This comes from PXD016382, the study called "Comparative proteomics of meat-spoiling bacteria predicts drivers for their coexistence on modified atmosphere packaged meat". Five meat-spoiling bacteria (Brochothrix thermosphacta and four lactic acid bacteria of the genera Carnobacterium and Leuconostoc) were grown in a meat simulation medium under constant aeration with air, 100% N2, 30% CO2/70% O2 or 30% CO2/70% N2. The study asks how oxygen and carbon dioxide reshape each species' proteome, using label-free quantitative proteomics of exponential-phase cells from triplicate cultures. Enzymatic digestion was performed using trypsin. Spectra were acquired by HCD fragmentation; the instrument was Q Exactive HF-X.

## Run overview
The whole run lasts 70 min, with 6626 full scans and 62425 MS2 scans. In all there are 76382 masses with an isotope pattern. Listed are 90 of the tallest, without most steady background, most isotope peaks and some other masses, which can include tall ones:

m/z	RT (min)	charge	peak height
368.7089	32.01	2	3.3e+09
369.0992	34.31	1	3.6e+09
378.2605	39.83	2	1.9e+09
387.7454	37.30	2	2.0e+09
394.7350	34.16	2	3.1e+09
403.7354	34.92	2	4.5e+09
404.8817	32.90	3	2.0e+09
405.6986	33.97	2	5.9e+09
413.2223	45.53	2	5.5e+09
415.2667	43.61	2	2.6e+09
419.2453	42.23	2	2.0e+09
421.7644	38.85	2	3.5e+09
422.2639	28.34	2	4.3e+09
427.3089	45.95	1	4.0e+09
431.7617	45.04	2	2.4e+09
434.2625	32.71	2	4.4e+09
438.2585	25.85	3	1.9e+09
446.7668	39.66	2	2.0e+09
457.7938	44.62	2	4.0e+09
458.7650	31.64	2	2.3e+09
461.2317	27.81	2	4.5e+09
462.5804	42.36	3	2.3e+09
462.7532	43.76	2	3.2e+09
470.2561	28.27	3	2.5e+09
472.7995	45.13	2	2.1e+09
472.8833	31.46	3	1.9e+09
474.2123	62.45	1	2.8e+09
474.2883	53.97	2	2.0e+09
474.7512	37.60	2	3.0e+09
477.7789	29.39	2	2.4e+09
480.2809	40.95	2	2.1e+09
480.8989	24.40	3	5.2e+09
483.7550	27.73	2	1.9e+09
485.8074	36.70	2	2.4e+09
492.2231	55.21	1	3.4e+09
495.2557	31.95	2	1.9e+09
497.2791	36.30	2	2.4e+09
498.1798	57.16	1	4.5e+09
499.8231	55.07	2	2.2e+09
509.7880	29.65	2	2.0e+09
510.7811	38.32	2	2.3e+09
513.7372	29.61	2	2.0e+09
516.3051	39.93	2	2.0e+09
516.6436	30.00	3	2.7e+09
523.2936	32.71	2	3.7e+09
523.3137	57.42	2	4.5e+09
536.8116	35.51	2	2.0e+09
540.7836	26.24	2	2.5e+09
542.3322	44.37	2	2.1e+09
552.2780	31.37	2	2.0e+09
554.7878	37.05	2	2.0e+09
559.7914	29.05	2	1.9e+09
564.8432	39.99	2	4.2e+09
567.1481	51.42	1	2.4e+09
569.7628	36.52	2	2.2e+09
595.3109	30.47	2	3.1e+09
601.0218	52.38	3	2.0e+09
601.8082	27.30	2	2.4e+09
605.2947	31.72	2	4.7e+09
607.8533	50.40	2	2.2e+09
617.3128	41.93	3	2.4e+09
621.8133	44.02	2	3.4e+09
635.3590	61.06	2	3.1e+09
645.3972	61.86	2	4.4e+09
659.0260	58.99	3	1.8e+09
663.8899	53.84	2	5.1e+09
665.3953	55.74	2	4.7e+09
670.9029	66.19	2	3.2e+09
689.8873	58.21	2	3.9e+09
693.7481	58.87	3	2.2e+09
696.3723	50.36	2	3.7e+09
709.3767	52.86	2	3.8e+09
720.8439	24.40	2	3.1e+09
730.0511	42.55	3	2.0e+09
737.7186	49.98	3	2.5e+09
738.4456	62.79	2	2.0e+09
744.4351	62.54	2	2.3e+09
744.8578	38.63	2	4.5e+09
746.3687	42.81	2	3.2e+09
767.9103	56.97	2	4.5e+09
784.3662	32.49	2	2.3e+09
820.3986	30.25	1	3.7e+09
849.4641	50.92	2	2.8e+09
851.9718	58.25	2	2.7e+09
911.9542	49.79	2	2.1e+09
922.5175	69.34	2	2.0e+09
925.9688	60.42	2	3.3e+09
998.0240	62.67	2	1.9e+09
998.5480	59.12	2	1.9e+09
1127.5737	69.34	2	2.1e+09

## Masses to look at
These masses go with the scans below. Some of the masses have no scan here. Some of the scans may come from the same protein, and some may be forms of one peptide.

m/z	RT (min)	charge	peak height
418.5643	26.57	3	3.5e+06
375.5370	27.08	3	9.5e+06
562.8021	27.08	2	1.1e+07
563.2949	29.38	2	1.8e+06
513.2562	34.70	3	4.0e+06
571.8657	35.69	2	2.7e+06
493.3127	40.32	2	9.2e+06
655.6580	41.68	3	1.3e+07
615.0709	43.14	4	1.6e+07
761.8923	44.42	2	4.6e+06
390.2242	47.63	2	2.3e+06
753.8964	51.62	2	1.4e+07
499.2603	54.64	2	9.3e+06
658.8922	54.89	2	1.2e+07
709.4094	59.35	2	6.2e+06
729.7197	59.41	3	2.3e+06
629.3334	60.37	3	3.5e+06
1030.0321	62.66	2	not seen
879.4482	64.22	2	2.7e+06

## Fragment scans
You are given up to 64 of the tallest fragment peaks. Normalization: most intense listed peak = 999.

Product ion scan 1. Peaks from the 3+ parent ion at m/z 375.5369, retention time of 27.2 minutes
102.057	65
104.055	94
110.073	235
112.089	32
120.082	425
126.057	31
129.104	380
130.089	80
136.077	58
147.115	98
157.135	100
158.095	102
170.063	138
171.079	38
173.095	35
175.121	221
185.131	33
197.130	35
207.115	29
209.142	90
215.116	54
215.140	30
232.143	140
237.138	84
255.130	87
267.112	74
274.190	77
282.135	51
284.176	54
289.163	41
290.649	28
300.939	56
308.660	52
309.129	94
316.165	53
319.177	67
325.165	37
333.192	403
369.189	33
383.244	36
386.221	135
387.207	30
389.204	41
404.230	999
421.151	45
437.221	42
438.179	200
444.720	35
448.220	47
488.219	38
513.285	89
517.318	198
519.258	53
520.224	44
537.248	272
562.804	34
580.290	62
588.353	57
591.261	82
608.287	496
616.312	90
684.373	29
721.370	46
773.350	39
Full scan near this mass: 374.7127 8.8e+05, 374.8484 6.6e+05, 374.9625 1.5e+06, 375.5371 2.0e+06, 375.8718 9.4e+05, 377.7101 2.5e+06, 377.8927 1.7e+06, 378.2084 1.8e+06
Possible identities:
1. NGHEVAIATGR 99%
Peak assignments:
102.057  E immonium
110.073  H immonium
112.089  R-NH3 immonium
157.135  internal AI-CO
158.095  y1-NH3
173.095  internal AT
175.121  y1
185.131  internal AI
215.116  y2-NH3
232.143  y2
267.112  internal HE
316.165  y3-NH3
333.192  y3
386.221  y4-H2O
387.207  y4-NH3
404.230  y4
421.151  b4-NH3
437.221  internal HEVA
438.179  b4
517.318  y5
520.224  b5-NH3
537.248  b5
562.804  precursor++
580.290  a6
588.353  y6
591.261  b6-NH3
608.287  b6
721.370  b7
Likely also present: MKLHELKPAEGSR, charge 4, m/z 374.71; its peaks: y3 319.177, y4 448.220, y5 519.258, y6 616.312

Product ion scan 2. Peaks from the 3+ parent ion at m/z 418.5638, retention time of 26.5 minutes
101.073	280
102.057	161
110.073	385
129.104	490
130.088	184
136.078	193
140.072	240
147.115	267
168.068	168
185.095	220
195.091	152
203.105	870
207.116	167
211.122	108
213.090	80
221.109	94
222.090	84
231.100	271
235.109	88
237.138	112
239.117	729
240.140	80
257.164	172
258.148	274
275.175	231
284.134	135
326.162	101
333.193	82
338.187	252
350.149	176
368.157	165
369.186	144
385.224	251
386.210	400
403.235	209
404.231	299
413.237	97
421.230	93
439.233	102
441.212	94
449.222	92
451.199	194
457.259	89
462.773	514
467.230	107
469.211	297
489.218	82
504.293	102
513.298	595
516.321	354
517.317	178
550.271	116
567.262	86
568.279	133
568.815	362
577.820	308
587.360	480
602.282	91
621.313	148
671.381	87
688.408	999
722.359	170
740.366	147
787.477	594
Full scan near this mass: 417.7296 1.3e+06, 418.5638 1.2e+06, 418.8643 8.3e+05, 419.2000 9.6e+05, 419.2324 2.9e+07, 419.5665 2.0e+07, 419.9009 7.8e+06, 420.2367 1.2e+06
Against scan 1, this peptide measures about 129.08 Da heavier. Shared peaks include scan 1's y3, y4 and y5. Shifted by that mass: scan 1's b4 to 567.262 (b5 here).
Possible identities:
1. KN(deam)GHEVAIATGR 55%
2. another sequence or form 45%
Peak assignments:
102.057  E immonium
110.073  H immonium
284.134  b5++
333.193  y3
369.186  b7++
404.231  y4
517.317  y5
567.262  b5

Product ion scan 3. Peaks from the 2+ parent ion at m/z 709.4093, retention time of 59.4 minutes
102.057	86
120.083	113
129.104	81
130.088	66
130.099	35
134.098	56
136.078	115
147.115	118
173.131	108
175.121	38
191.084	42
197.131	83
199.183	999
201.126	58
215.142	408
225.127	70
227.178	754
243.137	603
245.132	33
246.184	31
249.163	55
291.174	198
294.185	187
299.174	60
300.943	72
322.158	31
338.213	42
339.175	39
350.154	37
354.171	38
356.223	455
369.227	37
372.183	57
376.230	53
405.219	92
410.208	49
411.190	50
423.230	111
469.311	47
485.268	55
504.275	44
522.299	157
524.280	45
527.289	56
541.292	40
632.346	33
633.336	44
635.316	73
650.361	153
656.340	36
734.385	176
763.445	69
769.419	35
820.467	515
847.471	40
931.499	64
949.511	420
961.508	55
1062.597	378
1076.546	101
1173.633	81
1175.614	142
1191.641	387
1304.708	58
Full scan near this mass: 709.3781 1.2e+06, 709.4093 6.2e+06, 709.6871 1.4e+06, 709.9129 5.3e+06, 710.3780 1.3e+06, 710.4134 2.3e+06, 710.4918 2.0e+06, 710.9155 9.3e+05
Possible identities:
1. LLELEGLQVEFK 99%
Peak assignments:
102.057  E immonium
120.083  F immonium
129.104  y1-H2O
130.088  y1-NH3
147.115  y1
199.183  a2
227.178  b2
294.185  y2
299.174  internal GLQ
338.213  b3-H2O
354.171  internal ELE-H2O
356.223  b3
372.183  internal ELE
405.219  y3-H2O
423.230  y3
469.311  b4
485.268  internal LELE
522.299  y4
632.346  y5-H2O
633.336  y5-NH3
650.361  y5
763.445  y6
820.467  y7
931.499  y8-H2O
949.511  y8
1062.597  y9
1173.633  y10-H2O
1191.641  y10
Likely also present: IEVDNIVMEEVK, charge 2, m/z 709.38; its peaks: b2 243.137, y2 246.184, y4 504.275, y5 635.316, y6 734.385, y7 847.471, y8 961.508, y9 1076.546, y10 1175.614

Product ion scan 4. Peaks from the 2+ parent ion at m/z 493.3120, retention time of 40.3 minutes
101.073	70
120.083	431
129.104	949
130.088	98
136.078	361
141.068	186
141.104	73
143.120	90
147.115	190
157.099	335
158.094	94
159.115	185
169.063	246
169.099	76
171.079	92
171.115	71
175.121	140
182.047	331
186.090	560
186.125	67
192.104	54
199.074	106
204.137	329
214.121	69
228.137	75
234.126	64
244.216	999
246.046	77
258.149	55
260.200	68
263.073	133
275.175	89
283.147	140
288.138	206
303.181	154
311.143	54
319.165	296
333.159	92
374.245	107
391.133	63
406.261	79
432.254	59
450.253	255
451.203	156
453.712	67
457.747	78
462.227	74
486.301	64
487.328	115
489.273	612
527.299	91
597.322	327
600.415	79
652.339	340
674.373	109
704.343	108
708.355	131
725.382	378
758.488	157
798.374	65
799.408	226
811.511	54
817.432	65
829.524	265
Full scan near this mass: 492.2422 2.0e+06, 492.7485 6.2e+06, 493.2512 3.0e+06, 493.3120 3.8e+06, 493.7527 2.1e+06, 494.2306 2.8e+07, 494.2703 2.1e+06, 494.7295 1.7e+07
Possible identities:
1. GVAGTILVQK 99%
Peak assignments:
101.073  Q immonium
129.104  a2
130.088  y1-NH3
147.115  y1
157.099  b2
228.137  b3
258.149  y2-NH3
275.175  y2
374.245  y3
406.261  y8-H2O++
487.328  y4
600.415  y5
758.488  y7
811.511  y8-H2O
829.524  y8
Likely also present: ANFYGIDGK, charge 2, m/z 492.75; its peaks: b2 186.090, y2 204.137, y3 319.165, b3 333.159, y4 432.254, y5 489.273, y6 652.339, y7 799.408

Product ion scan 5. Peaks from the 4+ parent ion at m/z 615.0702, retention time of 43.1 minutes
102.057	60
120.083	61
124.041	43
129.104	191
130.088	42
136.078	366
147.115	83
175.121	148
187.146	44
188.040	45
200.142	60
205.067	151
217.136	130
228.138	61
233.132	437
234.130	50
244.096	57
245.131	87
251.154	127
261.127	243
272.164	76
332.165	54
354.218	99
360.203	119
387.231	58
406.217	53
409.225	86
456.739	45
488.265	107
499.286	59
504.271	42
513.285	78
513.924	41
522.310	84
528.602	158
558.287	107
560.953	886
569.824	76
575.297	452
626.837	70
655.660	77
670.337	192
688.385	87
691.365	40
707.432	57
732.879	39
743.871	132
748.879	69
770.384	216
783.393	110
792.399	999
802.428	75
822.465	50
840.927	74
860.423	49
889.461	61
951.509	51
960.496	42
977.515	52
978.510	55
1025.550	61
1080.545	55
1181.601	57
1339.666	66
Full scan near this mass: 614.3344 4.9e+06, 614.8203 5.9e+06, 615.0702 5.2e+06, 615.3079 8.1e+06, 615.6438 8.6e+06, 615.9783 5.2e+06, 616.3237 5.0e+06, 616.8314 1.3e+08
Possible identities: no peptide assigned

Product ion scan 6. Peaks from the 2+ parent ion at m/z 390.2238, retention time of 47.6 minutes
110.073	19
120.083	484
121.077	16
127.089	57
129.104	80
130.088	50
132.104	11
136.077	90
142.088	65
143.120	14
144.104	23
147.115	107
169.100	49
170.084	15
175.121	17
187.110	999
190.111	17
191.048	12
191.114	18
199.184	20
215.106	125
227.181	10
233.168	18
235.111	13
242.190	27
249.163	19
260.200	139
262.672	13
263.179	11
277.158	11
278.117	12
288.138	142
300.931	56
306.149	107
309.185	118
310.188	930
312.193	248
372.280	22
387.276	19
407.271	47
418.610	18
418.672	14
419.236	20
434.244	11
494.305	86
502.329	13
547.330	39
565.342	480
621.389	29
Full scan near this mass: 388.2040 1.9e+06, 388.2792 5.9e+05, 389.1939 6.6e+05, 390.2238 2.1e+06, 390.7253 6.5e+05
Possible identities:
1. DVASFLK 98%
Peak assignments:
120.083  F immonium
129.104  y1-H2O
130.088  y1-NH3
147.115  y1
187.110  a2
215.106  b2
235.111  internal SF
242.190  y2-H2O
260.200  y2
288.138  internal ASF-H2O
306.149  internal ASF
407.271  y3
419.236  internal ASFL
494.305  y4
547.330  y5-H2O
565.342  y5

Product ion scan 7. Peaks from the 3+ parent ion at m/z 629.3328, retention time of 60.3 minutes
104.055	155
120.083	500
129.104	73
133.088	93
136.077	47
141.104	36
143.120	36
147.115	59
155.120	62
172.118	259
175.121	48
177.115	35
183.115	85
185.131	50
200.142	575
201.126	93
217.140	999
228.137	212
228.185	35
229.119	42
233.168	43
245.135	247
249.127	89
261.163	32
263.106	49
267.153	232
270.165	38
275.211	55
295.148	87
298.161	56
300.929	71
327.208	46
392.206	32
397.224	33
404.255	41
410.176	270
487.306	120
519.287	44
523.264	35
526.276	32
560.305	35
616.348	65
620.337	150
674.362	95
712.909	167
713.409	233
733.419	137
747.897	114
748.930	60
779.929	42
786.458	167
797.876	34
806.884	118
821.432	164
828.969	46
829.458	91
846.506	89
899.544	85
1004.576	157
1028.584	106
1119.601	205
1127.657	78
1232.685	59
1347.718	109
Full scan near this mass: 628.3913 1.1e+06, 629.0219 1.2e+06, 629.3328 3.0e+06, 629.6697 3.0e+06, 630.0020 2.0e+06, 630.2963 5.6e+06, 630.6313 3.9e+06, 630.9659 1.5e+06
Possible identities:
1. MIFFDIDGTLLTDEKK 99%
Peak assignments:
104.055  M immonium
120.083  F immonium
129.104  y1-H2O
147.115  y1
201.126  internal DI-CO
217.140  a2
229.119  internal DI
233.168  internal IF-CO
245.135  b2
261.163  internal IF
263.106  internal FD
267.153  internal FF-CO
275.211  y2
295.148  internal FF
392.206  b3
404.255  y3
410.176  internal FFD
519.287  y4
523.264  internal IFFD
560.305  y10++
620.337  y5
674.362  y12++
733.419  y6
747.897  y13++
821.432  y14++
846.506  y7
1004.576  y9
1119.601  y10
1232.685  y11
1347.718  y12

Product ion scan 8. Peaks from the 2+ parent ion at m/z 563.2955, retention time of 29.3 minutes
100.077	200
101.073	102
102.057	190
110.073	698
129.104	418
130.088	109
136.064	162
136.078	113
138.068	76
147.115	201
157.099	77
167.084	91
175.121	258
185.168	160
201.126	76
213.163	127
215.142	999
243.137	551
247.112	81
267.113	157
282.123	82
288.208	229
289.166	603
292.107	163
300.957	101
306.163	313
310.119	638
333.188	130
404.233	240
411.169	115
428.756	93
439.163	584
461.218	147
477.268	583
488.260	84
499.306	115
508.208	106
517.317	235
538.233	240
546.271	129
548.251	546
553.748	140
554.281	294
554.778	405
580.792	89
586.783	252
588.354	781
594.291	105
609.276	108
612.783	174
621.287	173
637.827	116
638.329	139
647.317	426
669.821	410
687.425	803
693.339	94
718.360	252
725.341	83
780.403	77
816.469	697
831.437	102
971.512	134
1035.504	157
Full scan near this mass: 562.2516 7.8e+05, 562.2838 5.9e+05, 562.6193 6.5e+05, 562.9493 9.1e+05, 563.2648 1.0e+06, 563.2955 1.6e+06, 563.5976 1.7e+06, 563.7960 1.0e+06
Against scan 1, the neutral mass is about 0.99 Da heavier. The peaks in common include that scan's y1, y4, y5 and y6. Moved by the same mass: scan 1's b4 to 439.163, b5 to 538.233, b6 to 609.276.
Possible identities:
1. N(deam)GHEVAIATGR 98%
Peak assignments:
102.057  E immonium
110.073  H immonium
175.121  y1
267.113  internal HE
282.123  a3
292.107  b3-H2O
310.119  b3
404.233  y4
411.169  a4
439.163  b4
477.268  y9++
499.306  y5-H2O
517.317  y5
538.233  b5
554.778  precursor-NH3++
588.354  y6
609.276  b6
687.425  y7
816.469  y8

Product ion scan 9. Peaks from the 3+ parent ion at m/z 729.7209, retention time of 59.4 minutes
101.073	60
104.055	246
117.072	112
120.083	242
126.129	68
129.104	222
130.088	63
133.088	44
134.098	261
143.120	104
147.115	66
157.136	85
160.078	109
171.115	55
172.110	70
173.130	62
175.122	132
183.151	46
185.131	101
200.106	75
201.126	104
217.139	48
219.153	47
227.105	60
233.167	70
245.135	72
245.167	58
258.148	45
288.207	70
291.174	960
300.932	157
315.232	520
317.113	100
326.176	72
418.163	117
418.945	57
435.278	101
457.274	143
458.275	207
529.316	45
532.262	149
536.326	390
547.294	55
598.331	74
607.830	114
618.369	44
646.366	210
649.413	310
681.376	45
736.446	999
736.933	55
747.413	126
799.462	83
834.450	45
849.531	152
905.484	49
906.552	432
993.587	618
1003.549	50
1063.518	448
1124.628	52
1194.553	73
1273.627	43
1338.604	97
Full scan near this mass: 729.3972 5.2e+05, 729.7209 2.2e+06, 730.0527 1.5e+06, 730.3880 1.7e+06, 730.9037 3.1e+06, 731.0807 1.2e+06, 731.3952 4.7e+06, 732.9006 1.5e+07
Possible identities:
1. KVGDFVTSNDMSGLSLTFLR 99%
Peak assignments:
104.055  M immonium
120.083  F immonium
134.098  b3-H2O++
143.120  internal GL-CO
171.115  internal GL
173.130  internal VT-CO
175.122  y1
201.126  internal VT
258.148  internal SGL
288.207  y2
317.113  internal SND
418.163  internal TSND
435.278  y3
532.262  b10++
536.326  y4
547.294  b5
618.369  a6
646.366  b6
649.413  y5
736.446  y6
747.413  b7
834.450  b8
849.531  y7
906.552  y8
993.587  y9
1063.518  b10
1124.628  y10
1194.553  b11

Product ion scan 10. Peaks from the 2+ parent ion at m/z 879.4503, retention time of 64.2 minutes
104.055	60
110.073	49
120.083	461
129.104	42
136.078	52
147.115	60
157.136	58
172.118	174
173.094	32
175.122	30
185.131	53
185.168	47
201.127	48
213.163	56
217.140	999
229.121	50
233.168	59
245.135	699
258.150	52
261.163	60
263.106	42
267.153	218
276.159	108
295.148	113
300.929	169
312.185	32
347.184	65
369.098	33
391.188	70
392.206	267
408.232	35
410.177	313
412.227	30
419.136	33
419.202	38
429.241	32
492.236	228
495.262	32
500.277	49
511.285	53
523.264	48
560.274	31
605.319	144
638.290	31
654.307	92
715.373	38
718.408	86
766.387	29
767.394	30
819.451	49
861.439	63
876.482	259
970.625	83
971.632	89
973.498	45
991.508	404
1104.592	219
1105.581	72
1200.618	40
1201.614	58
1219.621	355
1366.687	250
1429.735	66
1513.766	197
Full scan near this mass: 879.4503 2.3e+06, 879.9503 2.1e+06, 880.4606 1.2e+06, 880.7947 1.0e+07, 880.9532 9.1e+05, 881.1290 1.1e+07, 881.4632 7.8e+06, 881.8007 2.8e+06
Relative to scan 7, the neutral mass is about 128.09 Da lighter. Shared peaks include scan 7's b2, b3 and y1. Shifted by that mass: that scan's y3 to 276.159 (y2 here), y4 to 391.188 (y3 here), y5 to 492.236 (y4 here), y6 to 605.319 (y5 here), y7 to 718.408 (y6 here).
Possible identities:
1. MIFFDIDGTLLTDEK 99%
Peak assignments:
104.055  M immonium
120.083  F immonium
129.104  y1-H2O
147.115  y1
201.127  internal DI-CO
217.140  a2
229.121  internal DI
233.168  internal IF-CO
245.135  b2
258.150  y2-H2O
261.163  internal IF
263.106  internal FD
267.153  internal FF-CO
276.159  y2
295.148  internal FF
391.188  y3
392.206  b3
408.232  internal IFF
410.177  internal FFD
492.236  y4
523.264  internal IFFD
605.319  y5
654.307  b5
718.408  y6
767.394  b6
819.451  y7
876.482  y8
973.498  y9-H2O
991.508  y9
1104.592  y10
1201.614  y11-H2O
1219.621  y11
1366.687  y12
1513.766  y13

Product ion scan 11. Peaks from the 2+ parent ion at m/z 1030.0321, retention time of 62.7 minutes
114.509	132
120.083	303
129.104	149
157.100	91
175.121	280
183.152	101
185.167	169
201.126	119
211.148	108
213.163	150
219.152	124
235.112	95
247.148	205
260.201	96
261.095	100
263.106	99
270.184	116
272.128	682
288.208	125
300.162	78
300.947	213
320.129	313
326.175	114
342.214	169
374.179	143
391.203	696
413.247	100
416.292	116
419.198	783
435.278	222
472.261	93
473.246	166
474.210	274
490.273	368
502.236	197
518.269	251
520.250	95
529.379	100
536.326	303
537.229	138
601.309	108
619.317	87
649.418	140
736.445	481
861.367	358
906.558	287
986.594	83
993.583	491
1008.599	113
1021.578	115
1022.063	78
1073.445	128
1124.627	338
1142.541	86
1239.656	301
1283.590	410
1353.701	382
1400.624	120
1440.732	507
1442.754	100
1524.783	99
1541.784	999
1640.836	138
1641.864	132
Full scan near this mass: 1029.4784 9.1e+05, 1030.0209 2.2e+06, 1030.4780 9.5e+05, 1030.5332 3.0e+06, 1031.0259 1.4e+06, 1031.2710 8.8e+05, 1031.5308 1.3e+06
Relative to scan 9, the neutral mass is about 128.09 Da lighter. Recurring here: that scan's y2, y3, y4, y5, y6, y8, y9 and y10. Shifted by that mass: that scan's b5 to 419.198 (b4 here), b6 to 518.269 (b5 here), b7 to 619.317 (b6 here).
Possible identities:
1. VGDFVTSNDMSGLSLTFLR 90%
Peak assignments:
120.083  F immonium
129.104  a2
157.100  b2
175.121  y1
201.126  internal VT
219.152  internal FV-CO
235.112  internal DF-CO
247.148  internal FV
263.106  internal DF
272.128  b3
288.208  y2
320.129  internal GDF
391.203  a4
419.198  b4
435.278  y3
490.273  a5
518.269  b5
536.326  y4
601.309  b6-H2O
619.317  b6
649.418  y5
736.445  y6
906.558  y8
993.583  y9
1124.627  y10
1239.656  y11
1353.701  y12
1440.732  y13
1541.784  y14

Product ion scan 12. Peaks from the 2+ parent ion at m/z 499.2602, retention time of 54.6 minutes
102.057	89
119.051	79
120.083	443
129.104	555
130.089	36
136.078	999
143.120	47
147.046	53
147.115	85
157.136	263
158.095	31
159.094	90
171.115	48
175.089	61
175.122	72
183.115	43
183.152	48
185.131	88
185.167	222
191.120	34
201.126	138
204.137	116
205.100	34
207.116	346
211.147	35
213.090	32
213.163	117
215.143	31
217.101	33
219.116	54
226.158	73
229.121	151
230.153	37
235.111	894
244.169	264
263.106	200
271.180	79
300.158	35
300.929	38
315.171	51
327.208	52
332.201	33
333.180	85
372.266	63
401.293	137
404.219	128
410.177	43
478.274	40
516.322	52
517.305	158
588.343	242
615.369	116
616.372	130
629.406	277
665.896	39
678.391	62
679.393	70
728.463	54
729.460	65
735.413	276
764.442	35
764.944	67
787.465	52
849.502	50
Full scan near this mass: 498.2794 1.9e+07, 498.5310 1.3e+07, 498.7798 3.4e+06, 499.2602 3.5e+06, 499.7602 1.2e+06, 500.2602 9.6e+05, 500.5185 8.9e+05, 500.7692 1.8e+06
Possible identities:
1. DFFALAEGK 99%
Peak assignments:
102.057  E immonium
120.083  F immonium
129.104  y1-H2O
130.089  y1-NH3
147.115  y1
204.137  y2
235.111  a2
263.106  b2
315.171  y3-H2O
332.201  internal FAL
333.180  y3
404.219  y4
410.177  b3
517.305  y5
588.343  y6
735.413  y7

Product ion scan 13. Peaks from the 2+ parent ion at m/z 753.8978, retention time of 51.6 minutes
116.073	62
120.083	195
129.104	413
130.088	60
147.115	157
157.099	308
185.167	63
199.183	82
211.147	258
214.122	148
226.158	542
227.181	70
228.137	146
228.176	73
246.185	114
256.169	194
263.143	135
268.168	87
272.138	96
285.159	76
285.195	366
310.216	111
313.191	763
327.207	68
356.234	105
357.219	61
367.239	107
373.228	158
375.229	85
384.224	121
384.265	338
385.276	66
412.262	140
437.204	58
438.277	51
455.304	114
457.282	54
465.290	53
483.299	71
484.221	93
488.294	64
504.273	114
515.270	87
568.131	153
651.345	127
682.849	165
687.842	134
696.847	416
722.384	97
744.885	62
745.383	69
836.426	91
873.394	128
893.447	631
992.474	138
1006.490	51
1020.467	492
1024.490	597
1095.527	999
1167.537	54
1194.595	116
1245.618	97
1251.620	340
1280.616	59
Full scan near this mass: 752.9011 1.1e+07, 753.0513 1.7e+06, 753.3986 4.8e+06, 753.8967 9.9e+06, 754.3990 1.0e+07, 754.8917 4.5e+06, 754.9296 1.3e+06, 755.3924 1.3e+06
Possible identities:
1. VGVGVAMGNAFEEVK 99%
Peak assignments:
120.083  F immonium
129.104  a2
130.088  y1-NH3
147.115  y1
157.099  b2
214.122  internal GVG
228.137  internal GVA
228.176  a3
246.185  y2
256.169  b3
285.195  a4
313.191  b4
327.207  internal VGVA
357.219  y3-H2O
375.229  y3
384.265  a5
412.262  b5
455.304  a6
465.290  b6-H2O
483.299  b6
504.273  y4
651.345  y5
722.384  y6
744.885  precursor-H2O++
745.383  precursor-NH3++
836.426  y7
893.447  y8
1024.490  y9
1095.527  y10
1194.595  y11
1251.620  y12

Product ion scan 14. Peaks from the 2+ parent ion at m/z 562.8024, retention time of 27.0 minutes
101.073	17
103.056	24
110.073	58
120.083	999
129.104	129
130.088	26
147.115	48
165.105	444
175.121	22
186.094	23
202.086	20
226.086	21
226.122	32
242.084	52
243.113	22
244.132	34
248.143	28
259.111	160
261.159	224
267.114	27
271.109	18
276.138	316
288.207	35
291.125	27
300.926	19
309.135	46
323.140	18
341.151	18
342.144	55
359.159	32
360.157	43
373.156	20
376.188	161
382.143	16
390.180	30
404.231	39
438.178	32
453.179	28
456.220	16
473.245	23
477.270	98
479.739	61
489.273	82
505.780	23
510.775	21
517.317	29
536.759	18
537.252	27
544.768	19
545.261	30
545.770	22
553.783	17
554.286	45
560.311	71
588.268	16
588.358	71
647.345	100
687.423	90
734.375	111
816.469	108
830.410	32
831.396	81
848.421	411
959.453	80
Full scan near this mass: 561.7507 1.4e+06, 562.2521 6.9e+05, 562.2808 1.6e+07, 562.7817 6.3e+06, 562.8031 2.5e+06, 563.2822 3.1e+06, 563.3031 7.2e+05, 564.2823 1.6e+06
Same neutral mass as scan 1, in a different charge state and at about the same time. The peaks in common include that scan's b4, b5, y1, y4, y5 and y6.
Possible identities:
1. NGHEVAIATGR 90%
Peak assignments:
110.073  H immonium
175.121  y1
291.125  b3-H2O
309.135  b3
404.231  y4
438.178  b4
477.270  y9++
505.780  y10++
517.317  y5
537.252  b5
554.286  precursor-NH3++
588.358  y6
687.423  y7
816.469  y8
Likely also present: FQNSSAIDNK, charge 2, m/z 562.28; its peaks: y1 147.115, y2 261.159, b2 276.138, y3 376.188, b3 390.180, y4 489.273, y5 560.311, y6 647.345, y7 734.375, y8 848.421

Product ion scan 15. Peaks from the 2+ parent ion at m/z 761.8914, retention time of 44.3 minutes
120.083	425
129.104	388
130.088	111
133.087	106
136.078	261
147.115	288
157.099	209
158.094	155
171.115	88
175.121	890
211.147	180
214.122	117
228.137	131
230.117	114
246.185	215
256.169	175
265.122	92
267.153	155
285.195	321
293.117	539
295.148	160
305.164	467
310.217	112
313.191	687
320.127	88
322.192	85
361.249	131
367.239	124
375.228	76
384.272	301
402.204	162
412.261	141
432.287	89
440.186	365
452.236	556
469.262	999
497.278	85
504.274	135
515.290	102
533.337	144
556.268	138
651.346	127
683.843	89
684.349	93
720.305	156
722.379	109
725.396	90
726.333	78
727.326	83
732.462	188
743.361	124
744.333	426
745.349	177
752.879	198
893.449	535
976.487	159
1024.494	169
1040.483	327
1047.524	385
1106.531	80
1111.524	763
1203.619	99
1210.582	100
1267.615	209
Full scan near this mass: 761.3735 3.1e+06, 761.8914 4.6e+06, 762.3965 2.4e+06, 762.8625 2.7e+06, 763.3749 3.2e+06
Relative to scan 13, this peptide measures about 15.99 Da heavier. Recurring here: scan 13's b5, y1, y2, y3, y4, y5, y6 and y8. Moved by the same mass: that scan's y9 to 1040.483, y10 to 1111.524, y11 to 1210.582, y12 to 1267.615.
Possible identities:
1. VGVGVAM(ox)GNAFEEVK 99%
Peak assignments:
120.083  F immonium
129.104  a2
130.088  y1-NH3
147.115  y1
157.099  b2
214.122  internal GVG
228.137  internal GVA
246.185  y2
256.169  b3
285.195  a4
313.191  b4
375.228  y3
412.261  b5
504.274  y4
556.268  y10++
651.346  y5
683.843  y13++
684.349  y13++ M+1
722.379  y6
752.879  precursor-H2O++
893.449  y8
976.487  y9-CH4SO
1040.483  y9
1047.524  y10-CH4SO
1111.524  y10
1203.619  y12-CH4SO
1210.582  y11
1267.615  y12

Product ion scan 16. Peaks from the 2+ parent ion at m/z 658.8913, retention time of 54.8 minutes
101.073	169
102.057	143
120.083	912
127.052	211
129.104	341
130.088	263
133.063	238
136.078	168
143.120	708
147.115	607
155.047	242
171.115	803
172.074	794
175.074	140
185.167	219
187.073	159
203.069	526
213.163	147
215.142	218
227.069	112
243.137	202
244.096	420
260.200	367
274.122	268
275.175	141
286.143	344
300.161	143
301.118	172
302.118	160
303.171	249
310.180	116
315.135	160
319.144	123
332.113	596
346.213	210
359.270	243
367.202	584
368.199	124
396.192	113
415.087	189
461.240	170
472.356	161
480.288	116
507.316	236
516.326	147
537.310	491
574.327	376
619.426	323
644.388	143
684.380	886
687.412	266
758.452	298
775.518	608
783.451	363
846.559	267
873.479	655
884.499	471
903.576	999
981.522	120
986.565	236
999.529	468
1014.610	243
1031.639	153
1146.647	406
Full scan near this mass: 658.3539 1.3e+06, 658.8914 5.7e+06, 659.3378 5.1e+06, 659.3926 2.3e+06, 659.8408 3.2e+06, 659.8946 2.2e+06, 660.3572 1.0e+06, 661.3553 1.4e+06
Possible identities:
1. VADQGAGVFLVIK 99%
Peak assignments:
101.073  Q immonium
120.083  F immonium
129.104  y1-H2O
130.088  y1-NH3
143.120  a2
147.115  y1
171.115  b2
260.200  y2
286.143  b3
301.118  internal DQG
315.135  internal ADQ
359.270  y3
396.192  b4-H2O
472.356  y4
516.326  y10++
619.426  y5
775.518  y7
846.559  y8
903.576  y9
1014.610  y10-NH3
1031.639  y10

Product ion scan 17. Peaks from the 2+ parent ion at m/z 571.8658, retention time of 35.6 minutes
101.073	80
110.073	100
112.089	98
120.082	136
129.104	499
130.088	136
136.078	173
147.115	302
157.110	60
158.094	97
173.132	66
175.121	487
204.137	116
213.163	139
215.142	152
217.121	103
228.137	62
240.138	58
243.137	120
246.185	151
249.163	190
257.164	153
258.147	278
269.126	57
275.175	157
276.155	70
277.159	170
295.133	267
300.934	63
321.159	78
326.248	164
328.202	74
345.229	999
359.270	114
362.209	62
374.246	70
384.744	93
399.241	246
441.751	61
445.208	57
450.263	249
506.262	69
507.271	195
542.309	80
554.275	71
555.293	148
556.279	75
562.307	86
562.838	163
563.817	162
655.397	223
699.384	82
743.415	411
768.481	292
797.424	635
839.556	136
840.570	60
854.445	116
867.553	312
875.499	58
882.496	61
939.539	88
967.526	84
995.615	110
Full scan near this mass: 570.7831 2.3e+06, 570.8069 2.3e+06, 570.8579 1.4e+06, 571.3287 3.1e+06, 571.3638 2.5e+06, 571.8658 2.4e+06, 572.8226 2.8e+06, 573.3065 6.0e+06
Possible identities:
1. RGVAGTILVQK picked at isotope +1 99%
Peak assignments:
101.073  Q immonium
112.089  R-NH3 immonium
129.104  y1-H2O
130.088  y1-NH3
147.115  y1
228.137  internal GVA
257.164  y2-H2O
258.147  y2-NH3
275.175  y2
326.248  internal ILV
328.202  b7++
374.246  y3
384.744  b8++
542.309  b6
655.397  b7
768.481  b8
839.556  a9
867.553  b9
995.615  b10

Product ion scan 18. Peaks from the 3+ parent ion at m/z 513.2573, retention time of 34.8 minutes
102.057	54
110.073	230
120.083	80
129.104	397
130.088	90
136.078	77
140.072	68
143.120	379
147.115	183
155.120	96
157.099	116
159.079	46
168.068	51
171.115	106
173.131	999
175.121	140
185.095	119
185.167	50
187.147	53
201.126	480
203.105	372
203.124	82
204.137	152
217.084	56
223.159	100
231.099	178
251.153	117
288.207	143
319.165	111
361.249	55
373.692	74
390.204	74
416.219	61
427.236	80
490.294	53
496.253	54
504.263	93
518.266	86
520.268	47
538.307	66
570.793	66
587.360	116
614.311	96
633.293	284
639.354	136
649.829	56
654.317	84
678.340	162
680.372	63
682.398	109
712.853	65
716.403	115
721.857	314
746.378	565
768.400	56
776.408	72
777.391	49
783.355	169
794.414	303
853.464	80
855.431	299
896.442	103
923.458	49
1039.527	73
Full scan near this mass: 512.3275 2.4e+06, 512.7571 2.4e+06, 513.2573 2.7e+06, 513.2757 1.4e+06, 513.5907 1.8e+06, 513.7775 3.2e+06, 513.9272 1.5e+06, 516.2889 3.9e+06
Possible identities: unassigned

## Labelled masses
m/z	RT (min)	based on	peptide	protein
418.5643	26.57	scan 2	KN(deam)GHEVAIATGR (uncertain)	Cof-type HAD-IIB family hydrolase (A0AAW9K9L6), if the peptide is right
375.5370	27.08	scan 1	NGHEVAIATGR	Cof-type HAD-IIB family hydrolase (A0AAW9K9L6)
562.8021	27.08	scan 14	NGHEVAIATGR	Cof-type HAD-IIB family hydrolase (A0AAW9K9L6)
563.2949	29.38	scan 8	N(deam)GHEVAIATGR	Cof-type HAD-IIB family hydrolase (A0AAW9K9L6)
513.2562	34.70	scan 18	no label	-
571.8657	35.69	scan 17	RGVAGTILVQK picked at isotope +1	dhaQ
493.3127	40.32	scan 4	GVAGTILVQK	dhaQ
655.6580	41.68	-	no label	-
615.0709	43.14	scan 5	no label	-
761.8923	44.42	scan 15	VGVGVAM(ox)GNAFEEVK	Cof-type HAD-IIB family hydrolase (A0AAW9K9L6)
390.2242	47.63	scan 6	DVASFLK	dhaQ
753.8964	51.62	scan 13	VGVGVAMGNAFEEVK	Cof-type HAD-IIB family hydrolase (A0AAW9K9L6)
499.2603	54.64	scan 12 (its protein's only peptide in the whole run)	DFFALAEGK	YuzB family protein (A0AAW9JXF6) (rests on one peptide)
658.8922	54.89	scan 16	VADQGAGVFLVIK	dhaQ
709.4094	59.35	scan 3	LLELEGLQVEFK	dhaQ
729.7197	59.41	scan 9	KVGDFVTSNDMSGLSLTFLR	dhaQ
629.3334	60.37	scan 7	MIFFDIDGTLLTDEKK	Cof-type HAD-IIB family hydrolase (A0AAW9K9L6)
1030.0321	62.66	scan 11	VGDFVTSNDMSGLSLTFLR	dhaQ
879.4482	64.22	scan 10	MIFFDIDGTLLTDEK	Cof-type HAD-IIB family hydrolase (A0AAW9K9L6)

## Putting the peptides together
- Scans 1, 7, 8, 10, 13, 14 and 15: 4 peptides of Cof-type HAD-IIB family hydrolase (RAK27_16610, A0AAW9K9L6). These scans cover residues 5-20, 35-45 and 220-234 of its 259 residues. Scan 2 may belong here too.
- Scans 3, 4, 6, 9, 11, 16 and 17: 7 peptides of DhaKLM operon coactivator DhaQ (dhaQ, A0AAW9JVS7). These scans cover residues 92-104, 109-115, 148-158 and 279-310 of its 329 residues.